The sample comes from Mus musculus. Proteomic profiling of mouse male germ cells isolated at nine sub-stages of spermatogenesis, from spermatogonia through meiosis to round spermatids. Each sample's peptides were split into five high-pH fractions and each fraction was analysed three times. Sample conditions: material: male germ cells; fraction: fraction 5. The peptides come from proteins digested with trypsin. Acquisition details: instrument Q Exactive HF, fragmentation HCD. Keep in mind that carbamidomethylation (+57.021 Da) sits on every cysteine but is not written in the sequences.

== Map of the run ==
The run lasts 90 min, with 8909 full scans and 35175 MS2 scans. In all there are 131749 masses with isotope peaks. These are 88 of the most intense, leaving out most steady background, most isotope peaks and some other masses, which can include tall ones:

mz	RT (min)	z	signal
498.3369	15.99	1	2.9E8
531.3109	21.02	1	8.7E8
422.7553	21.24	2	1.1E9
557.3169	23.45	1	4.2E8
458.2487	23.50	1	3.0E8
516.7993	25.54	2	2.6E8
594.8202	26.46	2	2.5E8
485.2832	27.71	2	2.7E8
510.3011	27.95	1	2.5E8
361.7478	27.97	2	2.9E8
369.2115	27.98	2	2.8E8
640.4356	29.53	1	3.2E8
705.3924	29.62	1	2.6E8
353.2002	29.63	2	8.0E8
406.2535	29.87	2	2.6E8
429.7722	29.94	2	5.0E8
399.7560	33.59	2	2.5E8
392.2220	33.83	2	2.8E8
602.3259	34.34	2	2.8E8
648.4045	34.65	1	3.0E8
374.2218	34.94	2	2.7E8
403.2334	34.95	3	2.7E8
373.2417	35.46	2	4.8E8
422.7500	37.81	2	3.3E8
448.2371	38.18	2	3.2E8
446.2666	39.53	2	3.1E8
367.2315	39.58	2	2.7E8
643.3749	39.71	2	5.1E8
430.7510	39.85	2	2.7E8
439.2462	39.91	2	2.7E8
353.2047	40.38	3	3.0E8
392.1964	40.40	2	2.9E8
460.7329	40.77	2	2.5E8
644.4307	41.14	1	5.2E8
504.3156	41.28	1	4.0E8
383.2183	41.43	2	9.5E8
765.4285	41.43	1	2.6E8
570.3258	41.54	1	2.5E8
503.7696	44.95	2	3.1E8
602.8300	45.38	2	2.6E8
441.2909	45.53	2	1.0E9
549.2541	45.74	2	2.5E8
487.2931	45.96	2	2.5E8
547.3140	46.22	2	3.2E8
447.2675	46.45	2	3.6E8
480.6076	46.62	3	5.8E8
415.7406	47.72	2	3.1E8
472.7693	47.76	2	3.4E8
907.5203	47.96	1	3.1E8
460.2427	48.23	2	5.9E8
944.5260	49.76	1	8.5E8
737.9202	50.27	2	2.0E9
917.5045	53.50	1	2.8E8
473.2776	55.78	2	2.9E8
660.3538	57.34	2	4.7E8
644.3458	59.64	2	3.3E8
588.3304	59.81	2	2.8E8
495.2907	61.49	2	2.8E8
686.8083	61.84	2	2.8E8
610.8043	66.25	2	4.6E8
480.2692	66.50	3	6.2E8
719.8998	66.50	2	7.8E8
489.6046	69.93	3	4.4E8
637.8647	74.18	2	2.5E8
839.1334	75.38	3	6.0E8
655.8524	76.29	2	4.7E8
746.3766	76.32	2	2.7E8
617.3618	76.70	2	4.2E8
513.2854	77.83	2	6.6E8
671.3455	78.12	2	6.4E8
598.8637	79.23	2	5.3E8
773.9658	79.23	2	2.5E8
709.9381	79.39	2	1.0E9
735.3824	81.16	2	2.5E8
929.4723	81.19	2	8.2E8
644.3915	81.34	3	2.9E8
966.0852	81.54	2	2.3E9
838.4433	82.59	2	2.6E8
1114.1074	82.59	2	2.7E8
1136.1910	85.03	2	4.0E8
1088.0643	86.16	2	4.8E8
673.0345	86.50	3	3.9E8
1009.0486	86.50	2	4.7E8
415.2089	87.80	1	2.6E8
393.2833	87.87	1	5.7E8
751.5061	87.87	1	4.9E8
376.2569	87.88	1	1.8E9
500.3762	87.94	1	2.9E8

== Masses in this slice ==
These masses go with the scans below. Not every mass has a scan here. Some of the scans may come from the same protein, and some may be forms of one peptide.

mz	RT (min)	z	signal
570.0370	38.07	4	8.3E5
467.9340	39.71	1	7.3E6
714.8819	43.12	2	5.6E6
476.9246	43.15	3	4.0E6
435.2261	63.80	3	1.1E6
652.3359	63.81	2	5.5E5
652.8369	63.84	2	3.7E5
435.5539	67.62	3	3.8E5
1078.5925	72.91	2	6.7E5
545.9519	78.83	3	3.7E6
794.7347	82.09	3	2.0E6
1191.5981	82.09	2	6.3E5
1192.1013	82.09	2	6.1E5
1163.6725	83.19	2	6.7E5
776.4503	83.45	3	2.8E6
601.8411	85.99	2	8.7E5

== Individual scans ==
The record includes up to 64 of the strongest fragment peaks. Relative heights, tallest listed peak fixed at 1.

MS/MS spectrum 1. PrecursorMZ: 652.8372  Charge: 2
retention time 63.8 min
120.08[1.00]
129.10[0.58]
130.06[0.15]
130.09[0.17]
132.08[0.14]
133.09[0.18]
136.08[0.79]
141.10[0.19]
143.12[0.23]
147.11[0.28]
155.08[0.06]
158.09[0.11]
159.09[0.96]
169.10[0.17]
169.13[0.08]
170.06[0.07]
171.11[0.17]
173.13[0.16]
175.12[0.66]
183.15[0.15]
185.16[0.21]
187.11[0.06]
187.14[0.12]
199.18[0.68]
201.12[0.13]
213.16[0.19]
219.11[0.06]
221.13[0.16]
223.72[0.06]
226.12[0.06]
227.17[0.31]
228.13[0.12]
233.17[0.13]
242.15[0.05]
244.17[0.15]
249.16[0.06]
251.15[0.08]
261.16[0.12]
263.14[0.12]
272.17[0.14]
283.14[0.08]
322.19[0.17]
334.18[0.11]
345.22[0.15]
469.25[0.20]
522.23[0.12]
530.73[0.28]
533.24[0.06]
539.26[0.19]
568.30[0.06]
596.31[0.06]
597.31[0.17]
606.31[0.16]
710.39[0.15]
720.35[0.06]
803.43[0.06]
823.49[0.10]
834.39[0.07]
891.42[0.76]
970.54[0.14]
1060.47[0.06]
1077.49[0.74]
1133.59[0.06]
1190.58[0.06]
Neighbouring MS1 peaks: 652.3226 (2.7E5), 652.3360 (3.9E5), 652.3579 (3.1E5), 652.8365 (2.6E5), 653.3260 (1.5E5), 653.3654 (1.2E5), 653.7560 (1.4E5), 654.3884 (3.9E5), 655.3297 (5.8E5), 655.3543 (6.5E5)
Top hit: ILWGNNHFFR as its M+1 isotope
Reliability: 0.99
Source protein: Kinesin family member 13B (Kif13b, A0A286YCV9)
Fragment matches:
  120.08 immonium F
  158.09 y1-NH3
  159.09 immonium W
  175.12 y1
  199.18 a2
  227.17 b2
  322.19 y2
  469.25 y3
  530.73 y8-NH3^2+
  539.26 y8^2+
  606.31 y4
  720.35 y5
  834.39 y6
  891.42 y7
  1060.47 y8-NH3
  1077.49 y8
  1190.58 y9

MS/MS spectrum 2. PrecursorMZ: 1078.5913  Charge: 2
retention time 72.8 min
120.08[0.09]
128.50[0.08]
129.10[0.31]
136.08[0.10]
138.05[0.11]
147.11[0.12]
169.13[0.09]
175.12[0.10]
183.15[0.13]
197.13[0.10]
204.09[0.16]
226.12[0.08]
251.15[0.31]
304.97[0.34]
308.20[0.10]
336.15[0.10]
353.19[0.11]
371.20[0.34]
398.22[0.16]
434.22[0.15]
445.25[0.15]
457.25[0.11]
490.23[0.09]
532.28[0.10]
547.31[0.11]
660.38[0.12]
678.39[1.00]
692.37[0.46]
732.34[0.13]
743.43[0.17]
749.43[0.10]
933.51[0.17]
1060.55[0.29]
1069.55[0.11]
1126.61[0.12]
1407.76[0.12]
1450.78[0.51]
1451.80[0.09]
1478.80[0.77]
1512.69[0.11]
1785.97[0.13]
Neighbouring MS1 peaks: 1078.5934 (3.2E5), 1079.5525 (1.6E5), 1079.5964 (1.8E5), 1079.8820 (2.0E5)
Top hit: (pyro)-QLVRPDQLPIYTAPPLHSK
Reliability: 0.90
Source protein: MICOS complex subunit Mic27 (Apool, Q78IK4)
Fragment matches:
  129.10 y1-H2O
  136.08 immonium Y
  147.11 y1
  197.13 a2
  251.15 int LH
  308.20 int PPL
  336.15 int YTA
  353.19 y3-H2O
  371.20 y3
  445.25 int PPLH
  660.38 y6-H2O
  678.39 y6
  692.37 b6
  749.43 y7
  933.51 b8
  1126.61 y10
  1407.76 b12
  1478.80 b13
  1785.97 b16

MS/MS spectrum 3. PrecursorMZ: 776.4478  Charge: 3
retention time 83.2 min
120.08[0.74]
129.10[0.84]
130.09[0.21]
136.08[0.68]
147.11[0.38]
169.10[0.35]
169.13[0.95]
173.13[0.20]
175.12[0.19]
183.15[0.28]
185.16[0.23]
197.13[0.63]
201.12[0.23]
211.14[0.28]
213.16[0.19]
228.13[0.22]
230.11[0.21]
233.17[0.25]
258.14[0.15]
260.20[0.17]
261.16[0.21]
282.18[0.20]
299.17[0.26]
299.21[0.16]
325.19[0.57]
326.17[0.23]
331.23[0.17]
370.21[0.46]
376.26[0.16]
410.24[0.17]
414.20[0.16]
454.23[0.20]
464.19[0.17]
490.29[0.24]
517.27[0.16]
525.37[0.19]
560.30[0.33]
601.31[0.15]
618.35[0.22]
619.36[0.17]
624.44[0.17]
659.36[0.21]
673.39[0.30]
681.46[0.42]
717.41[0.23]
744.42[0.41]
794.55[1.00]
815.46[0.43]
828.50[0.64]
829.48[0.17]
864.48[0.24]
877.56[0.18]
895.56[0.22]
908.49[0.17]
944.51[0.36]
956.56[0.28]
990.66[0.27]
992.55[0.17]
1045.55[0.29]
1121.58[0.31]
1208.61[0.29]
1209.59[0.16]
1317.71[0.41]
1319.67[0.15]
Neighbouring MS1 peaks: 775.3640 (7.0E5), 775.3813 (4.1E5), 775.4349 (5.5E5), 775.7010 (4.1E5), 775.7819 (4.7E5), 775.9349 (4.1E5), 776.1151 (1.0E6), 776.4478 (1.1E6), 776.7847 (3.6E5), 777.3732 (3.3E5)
Top hit: KAVLIVGIPVQYTEAAINDALK as its M+1 isotope
Reliability: 0.99
Source protein: Paraneoplastic antigen-like protein 5 (Pnma5, Q5DTT8)
Fragment matches:
  129.10 y1-H2O
  130.09 y1-NH3
  136.08 immonium Y
  147.11 y1
  260.20 y2
  282.18 b3-NH3
  299.17 int AIN
  299.21 b3
  325.19 int PVQ
  331.23 y3
  370.21 int AAIN
  414.20 int AIND
  525.37 b5
  560.30 y5
  624.44 b6
  673.39 y6
  681.46 b7
  744.42 y7
  794.55 b8
  815.46 y8
  944.51 y9
  990.66 b10
  1045.55 y10
  1208.61 y11

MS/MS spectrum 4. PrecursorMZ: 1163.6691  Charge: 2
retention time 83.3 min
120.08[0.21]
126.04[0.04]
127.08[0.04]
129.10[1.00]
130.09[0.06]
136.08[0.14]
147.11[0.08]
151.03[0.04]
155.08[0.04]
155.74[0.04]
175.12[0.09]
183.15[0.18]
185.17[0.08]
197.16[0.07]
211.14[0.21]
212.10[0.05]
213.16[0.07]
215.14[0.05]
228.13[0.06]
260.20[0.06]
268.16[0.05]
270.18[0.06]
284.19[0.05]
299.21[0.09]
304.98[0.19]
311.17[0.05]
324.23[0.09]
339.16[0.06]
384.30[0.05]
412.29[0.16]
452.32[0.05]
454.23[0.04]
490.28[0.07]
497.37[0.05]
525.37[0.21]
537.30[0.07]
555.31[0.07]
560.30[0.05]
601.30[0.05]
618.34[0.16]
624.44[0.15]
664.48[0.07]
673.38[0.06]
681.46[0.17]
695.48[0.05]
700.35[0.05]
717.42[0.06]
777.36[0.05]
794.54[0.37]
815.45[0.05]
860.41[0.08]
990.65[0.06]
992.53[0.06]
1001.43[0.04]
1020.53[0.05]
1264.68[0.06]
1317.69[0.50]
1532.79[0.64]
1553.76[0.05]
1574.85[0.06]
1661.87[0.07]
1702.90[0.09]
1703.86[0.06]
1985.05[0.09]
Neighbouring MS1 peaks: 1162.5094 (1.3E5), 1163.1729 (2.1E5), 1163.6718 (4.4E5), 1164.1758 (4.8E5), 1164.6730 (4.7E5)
Top hit: KAVLIVGIPVQYTEAAINDALK
Reliability: 0.99
Source protein: Paraneoplastic antigen-like protein 5 (Pnma5, Q5DTT8)
Fragment matches:
  129.10 y1-H2O
  130.09 y1-NH3
  136.08 immonium Y
  147.11 y1
  260.20 y2
  268.16 int GIP
  270.18 int IVG
  284.19 int AVL
  299.21 b3
  384.30 a4
  412.29 b4
  525.37 b5
  560.30 y5
  624.44 b6
  673.38 y6
  681.46 b7
  794.54 b8
  815.45 y8
  1532.79 y14
  1702.90 y16
Probably mixed in: VLKPLLSGSIPVEQFVQTLEK, charge 2, m/z 1163.17; its peaks: b2 213.16, y4 490.28, y5 618.34, y8 992.53, y11 1317.69, y15 1661.87

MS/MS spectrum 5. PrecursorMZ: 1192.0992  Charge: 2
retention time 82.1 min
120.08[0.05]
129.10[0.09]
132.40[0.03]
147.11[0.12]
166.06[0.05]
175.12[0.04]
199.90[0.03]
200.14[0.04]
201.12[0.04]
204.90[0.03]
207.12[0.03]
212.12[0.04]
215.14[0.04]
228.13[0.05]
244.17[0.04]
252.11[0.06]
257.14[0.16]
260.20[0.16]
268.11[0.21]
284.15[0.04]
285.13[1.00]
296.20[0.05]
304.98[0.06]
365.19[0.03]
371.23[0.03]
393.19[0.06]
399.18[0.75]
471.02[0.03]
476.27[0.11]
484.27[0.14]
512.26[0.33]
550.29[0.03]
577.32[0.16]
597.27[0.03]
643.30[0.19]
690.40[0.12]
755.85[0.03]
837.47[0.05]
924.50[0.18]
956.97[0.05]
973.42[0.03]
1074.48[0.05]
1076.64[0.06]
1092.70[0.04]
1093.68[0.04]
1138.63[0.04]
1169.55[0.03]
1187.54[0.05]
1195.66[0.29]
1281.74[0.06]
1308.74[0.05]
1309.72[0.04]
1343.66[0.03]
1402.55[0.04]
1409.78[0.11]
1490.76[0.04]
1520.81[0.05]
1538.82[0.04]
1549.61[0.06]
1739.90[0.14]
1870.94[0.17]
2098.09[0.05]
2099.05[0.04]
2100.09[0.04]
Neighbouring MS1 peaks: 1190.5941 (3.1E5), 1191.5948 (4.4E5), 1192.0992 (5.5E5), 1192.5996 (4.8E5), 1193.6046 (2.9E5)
Top hit: FHNIMSNETIGTLSFLTSEIK as its M+1 isotope
Reliability: 0.99
Source protein: Ubiquitin conjugation factor E4 A (Ube4a, E9Q735)
Fragment matches:
  120.08 immonium F
  129.10 y1-H2O
  147.11 y1
  200.14 int NI-CO
  201.12 int LS
  215.14 int TI
  228.13 int NI
  252.11 int HN
  257.14 a2
  260.20 y2
  285.13 b2
  365.19 int HNI
  371.23 y3-H2O
  399.18 b3
  476.27 y4
  484.27 a4
  512.26 b4
  577.32 y5
  643.30 b5
  690.40 y6
  837.47 y7
  924.50 y8
  973.42 b8
  1074.48 b9
  1138.63 y10
  1169.55 b10-H2O
  1187.54 b10
  1195.66 y11
  1308.74 y12
  1409.78 y13
  1520.81 y14-H2O
  1538.82 y14
  1739.90 y16
  1870.94 y17
  2098.09 y19

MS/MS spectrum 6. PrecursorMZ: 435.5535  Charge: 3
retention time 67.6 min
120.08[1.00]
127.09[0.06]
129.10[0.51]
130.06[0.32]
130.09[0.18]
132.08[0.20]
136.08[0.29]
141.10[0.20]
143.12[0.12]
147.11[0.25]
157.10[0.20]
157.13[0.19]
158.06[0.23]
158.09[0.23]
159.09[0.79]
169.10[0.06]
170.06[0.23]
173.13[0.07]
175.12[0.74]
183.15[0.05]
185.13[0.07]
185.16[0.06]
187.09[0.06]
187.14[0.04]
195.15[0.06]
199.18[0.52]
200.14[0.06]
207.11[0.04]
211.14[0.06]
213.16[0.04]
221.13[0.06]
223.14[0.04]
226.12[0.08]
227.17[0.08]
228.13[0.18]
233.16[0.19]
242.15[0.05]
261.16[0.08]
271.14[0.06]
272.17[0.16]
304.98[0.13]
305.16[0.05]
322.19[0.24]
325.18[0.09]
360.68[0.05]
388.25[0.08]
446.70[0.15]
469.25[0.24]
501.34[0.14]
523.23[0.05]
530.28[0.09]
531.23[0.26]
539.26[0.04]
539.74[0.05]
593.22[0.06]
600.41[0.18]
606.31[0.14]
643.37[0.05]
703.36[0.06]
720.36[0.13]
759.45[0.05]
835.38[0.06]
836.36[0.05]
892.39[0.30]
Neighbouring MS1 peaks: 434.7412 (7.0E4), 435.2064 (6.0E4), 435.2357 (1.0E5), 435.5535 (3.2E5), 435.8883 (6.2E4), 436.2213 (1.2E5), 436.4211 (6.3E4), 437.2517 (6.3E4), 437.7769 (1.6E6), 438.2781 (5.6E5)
Top hit: ILWGN(deam)NHFFR
Reliability: 0.98
Source protein: Kinesin family member 13B (Kif13b, A0A286YCV9)
Fragment matches:
  120.08 immonium F
  158.09 y1-NH3
  159.09 immonium W
  175.12 y1
  199.18 a2
  227.17 b2
  305.16 y2-NH3
  322.19 y2
  360.68 y5^2+
  446.70 y7^2+
  469.25 y3
  531.23 y8-NH3^2+
  539.74 y8^2+
  606.31 y4
  720.36 y5
  835.38 y6
  892.39 y7

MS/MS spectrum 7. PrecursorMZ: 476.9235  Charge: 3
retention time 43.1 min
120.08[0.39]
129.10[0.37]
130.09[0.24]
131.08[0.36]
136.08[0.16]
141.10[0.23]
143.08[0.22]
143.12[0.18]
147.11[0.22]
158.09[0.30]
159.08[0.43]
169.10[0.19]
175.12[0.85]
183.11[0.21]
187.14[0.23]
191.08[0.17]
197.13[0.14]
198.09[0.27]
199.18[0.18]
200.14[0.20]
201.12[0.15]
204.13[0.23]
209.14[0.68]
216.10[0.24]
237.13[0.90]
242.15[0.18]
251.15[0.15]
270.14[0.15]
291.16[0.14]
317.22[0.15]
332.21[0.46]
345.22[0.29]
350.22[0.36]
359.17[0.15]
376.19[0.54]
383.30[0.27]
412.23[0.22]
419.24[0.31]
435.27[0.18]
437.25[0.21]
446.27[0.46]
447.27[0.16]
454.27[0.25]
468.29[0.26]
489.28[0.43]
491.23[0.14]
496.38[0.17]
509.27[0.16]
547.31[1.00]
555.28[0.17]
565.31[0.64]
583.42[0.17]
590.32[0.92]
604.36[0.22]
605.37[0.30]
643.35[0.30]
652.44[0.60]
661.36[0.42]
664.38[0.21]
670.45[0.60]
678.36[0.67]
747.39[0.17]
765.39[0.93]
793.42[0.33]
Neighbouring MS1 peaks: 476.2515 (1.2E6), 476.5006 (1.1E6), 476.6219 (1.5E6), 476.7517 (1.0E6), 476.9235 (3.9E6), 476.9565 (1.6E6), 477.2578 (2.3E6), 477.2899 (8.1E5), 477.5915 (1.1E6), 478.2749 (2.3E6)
Top hit: HVLSQVSMTTGLR
Reliability: 0.99
Source protein: Paraneoplastic antigen-like protein 5 (Pnma5, Q5DTT8)
Fragment matches:
  158.09 y1-NH3
  175.12 y1
  209.14 a2
  237.13 b2
  332.21 b3-H2O
  345.22 y3
  350.22 b3
  419.24 b4-H2O
  437.25 b4
  446.27 y4
  547.31 y5
  565.31 b5
  664.38 b6
  678.36 y6
  747.39 y7-H2O
  765.39 y7

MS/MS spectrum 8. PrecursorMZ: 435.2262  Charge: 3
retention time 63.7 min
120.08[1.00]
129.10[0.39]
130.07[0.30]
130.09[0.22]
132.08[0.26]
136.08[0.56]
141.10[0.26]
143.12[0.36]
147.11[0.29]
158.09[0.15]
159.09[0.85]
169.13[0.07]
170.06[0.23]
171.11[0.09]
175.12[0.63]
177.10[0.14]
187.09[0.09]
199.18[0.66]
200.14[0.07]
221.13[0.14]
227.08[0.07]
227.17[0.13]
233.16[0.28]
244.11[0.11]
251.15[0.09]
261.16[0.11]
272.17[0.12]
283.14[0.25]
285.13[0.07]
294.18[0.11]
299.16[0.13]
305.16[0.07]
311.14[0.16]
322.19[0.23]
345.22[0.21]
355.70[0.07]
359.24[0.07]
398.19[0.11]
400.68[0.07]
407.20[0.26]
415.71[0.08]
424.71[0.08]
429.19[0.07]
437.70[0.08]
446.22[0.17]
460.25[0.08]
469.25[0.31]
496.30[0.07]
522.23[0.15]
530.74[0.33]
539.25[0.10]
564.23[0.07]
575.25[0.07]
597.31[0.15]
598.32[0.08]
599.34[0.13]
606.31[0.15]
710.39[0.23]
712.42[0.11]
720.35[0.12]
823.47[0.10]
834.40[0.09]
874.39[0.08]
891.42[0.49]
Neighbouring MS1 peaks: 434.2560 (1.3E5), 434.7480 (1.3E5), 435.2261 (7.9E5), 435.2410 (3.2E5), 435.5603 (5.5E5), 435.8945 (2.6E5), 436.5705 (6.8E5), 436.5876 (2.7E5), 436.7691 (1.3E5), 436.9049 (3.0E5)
Relative to scan 6, this peptide measures about 0.98 Da lighter. The peaks in common include that scan's b2, y1, y2, y3, y4 and y5. Moved by the same mass, divided by the ion's charge: scan 6's y6 to 834.40, y7 to 891.42, y7^2+ to 446.22, y8^2+ to 539.25.
Top hit: ILWGNNHFFR
Reliability: 0.99
Source protein: Kinesin family member 13B (Kif13b, A0A286YCV9)
Fragment matches:
  120.08 immonium F
  158.09 y1-NH3
  159.09 immonium W
  175.12 y1
  199.18 a2
  227.17 b2
  244.11 int WG
  285.13 int HF
  305.16 y2-NH3
  322.19 y2
  437.70 y7-NH3^2+
  446.22 y7^2+
  469.25 y3
  530.74 y8-NH3^2+
  539.25 y8^2+
  606.31 y4
  720.35 y5
  834.40 y6
  874.39 y7-NH3
  891.42 y7

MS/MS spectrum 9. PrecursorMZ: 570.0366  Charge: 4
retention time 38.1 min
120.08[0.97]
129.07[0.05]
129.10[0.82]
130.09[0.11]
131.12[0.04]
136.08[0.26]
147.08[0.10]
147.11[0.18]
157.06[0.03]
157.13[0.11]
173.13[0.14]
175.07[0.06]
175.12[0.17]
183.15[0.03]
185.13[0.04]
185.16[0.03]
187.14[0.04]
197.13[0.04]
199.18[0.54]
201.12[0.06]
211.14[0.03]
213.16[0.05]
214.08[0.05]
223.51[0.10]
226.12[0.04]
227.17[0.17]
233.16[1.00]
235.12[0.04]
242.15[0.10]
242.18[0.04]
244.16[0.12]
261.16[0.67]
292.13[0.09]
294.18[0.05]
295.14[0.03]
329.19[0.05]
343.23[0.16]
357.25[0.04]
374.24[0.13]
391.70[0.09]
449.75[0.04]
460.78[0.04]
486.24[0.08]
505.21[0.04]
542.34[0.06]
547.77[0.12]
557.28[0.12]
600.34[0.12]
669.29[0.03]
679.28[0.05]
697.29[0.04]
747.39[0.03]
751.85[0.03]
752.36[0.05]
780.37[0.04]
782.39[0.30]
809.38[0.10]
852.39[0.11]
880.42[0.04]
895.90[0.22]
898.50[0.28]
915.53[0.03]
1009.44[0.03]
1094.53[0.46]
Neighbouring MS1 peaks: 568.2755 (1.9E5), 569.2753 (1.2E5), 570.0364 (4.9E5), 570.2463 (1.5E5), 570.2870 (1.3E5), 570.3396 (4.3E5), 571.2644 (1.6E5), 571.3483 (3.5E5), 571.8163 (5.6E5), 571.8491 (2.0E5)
Top hit: FILISSGGPSSHPSQPQAHSSR
Reliability: 0.99
Source protein: Forkhead box protein M1 (Foxm1, O08696)
Fragment matches:
  120.08 immonium F
  147.08 int SS-CO
  157.06 int SS-H2O
  173.13 int IS-CO
  175.07 int SS
  175.12 y1
  199.18 int IL-CO
  201.12 int IS
  226.12 int QP
  227.17 int IL
  233.16 a2
  235.12 int HP
  261.16 b2
  374.24 b3
  391.70 y7^2+
  486.24 y4
  547.77 y10^2+
  557.28 y5
  751.85 y14^2+
  780.37 y15^2+
  782.39 y7
  852.39 y17^2+
  895.90 y18^2+
  1094.53 y10

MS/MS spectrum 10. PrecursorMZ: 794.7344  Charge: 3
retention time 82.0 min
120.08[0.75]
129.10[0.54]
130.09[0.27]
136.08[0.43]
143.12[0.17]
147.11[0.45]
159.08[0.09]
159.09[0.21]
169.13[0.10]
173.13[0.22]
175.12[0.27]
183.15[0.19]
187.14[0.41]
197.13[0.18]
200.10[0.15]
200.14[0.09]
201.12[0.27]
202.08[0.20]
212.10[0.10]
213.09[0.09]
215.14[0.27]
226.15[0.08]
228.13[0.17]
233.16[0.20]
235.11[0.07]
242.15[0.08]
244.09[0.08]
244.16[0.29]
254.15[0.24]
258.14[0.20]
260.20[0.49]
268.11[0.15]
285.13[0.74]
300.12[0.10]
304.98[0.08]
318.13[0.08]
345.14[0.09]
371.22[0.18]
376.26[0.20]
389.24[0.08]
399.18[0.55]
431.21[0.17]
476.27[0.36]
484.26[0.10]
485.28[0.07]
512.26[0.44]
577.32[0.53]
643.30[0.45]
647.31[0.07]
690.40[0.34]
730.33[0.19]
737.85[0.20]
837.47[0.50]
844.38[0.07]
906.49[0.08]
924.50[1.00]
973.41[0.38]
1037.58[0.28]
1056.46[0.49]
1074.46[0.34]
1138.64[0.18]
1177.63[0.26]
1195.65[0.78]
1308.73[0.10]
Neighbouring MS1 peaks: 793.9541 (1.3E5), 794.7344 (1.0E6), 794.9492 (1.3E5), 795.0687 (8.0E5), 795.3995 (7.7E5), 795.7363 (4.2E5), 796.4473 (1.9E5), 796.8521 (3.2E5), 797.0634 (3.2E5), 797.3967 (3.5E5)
Top hit: FHNIMSNETIGTLSFLTSEIK
Reliability: 0.99
Source protein: Ubiquitin conjugation factor E4 A (Ube4a, E9Q735)
Fragment matches:
  120.08 immonium F
  129.10 y1-H2O
  130.09 y1-NH3
  147.11 y1
  159.08 int GT
  173.13 int LS-CO
  187.14 int TI-CO
  197.13 int TI-H2O
  200.14 int NI-CO
  201.12 int LS
  202.08 int SN
  215.14 int TI
  228.13 int NI
  235.11 int SF
  244.09 int NE
  260.20 y2
  285.13 b2
  300.12 int TSE-H2O
  318.13 int TSE
  345.14 int NET
  371.22 y3-H2O
  389.24 y3
  399.18 b3
  431.21 int LTSE
  476.27 y4
  512.26 b4
  577.32 y5
  643.30 b5
  690.40 y6
  730.33 b6
  837.47 y7
  844.38 b7
  906.49 y8-H2O
  924.50 y8
  973.41 b8
  1037.58 y9
  1056.46 b9-H2O
  1074.46 b9
  1138.64 y10
  1177.63 y11-H2O
  1195.65 y11
  1308.73 y12

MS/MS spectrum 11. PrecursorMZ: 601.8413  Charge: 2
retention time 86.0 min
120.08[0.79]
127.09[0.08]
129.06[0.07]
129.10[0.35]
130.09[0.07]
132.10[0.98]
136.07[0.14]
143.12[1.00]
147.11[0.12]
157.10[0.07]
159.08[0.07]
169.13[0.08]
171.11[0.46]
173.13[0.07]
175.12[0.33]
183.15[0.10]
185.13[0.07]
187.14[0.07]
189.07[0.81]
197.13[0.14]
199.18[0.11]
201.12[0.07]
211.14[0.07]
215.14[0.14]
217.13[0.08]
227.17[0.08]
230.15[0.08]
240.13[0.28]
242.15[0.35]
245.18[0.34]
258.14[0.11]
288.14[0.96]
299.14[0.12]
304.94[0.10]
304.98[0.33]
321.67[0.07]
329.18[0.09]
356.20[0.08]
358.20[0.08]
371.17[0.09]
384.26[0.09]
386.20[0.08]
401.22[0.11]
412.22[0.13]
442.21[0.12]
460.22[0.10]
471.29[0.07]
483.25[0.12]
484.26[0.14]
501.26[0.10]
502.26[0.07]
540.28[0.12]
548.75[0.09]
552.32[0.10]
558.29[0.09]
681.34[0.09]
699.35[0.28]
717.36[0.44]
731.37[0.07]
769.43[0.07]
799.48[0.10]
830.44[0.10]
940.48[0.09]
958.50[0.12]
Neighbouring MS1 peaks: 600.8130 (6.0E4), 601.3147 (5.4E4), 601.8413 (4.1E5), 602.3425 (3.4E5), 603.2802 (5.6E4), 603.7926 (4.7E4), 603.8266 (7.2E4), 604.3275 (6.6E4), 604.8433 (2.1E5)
Top hit: MGVITASGLAGLL
Reliability: 0.99
Source protein: MICOS complex subunit Mic27 (Apool, Q78IK4)
Fragment matches:
  132.10 y1
  189.07 b2
  227.17 y2-H2O
  240.13 int SGL-H2O
  242.15 int GLA
  245.18 y2
  258.14 int SGL
  288.14 b3
  329.18 int ASGL
  401.22 b4
  484.26 b5-H2O
  699.35 b8-H2O
  717.36 b8
  830.44 b9
  958.50 b11

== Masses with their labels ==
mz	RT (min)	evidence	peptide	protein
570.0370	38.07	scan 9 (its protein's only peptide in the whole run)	FILISSGGPSSHPSQPQAHSSR	Foxm1 (rests on one peptide)
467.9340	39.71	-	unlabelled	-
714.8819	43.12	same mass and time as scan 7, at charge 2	HVLSQVSMTTGLR	Pnma5
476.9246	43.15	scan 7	HVLSQVSMTTGLR	Pnma5
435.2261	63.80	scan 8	ILWGNNHFFR	Kif13b
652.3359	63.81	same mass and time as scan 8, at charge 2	ILWGNNHFFR	Kif13b
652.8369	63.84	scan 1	ILWGNNHFFR as its M+1 isotope	Kif13b
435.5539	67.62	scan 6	ILWGN(deam)NHFFR	Kif13b
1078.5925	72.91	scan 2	(pyro)-QLVRPDQLPIYTAPPLHSK	Apool
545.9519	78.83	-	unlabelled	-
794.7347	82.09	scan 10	FHNIMSNETIGTLSFLTSEIK	Ube4a
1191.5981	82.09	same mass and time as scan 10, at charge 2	FHNIMSNETIGTLSFLTSEIK	Ube4a
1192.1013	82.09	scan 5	FHNIMSNETIGTLSFLTSEIK as its M+1 isotope	Ube4a
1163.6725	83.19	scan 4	KAVLIVGIPVQYTEAAINDALK	Pnma5
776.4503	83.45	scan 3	KAVLIVGIPVQYTEAAINDALK as its M+1 isotope	Pnma5
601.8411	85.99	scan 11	MGVITASGLAGLL	Apool

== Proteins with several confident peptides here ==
- Scans 2 and 11: 2 peptides of MICOS complex subunit Mic27 (Apool, Q78IK4). These scans cover residues 34-52 and 115-127 of its 265 residues.
- Scans 3, 4 and 7: 2 peptides of Paraneoplastic antigen-like protein 5 (Pnma5, Q5DTT8). These scans cover residues 19-40 and 292-304 of its 618 residues.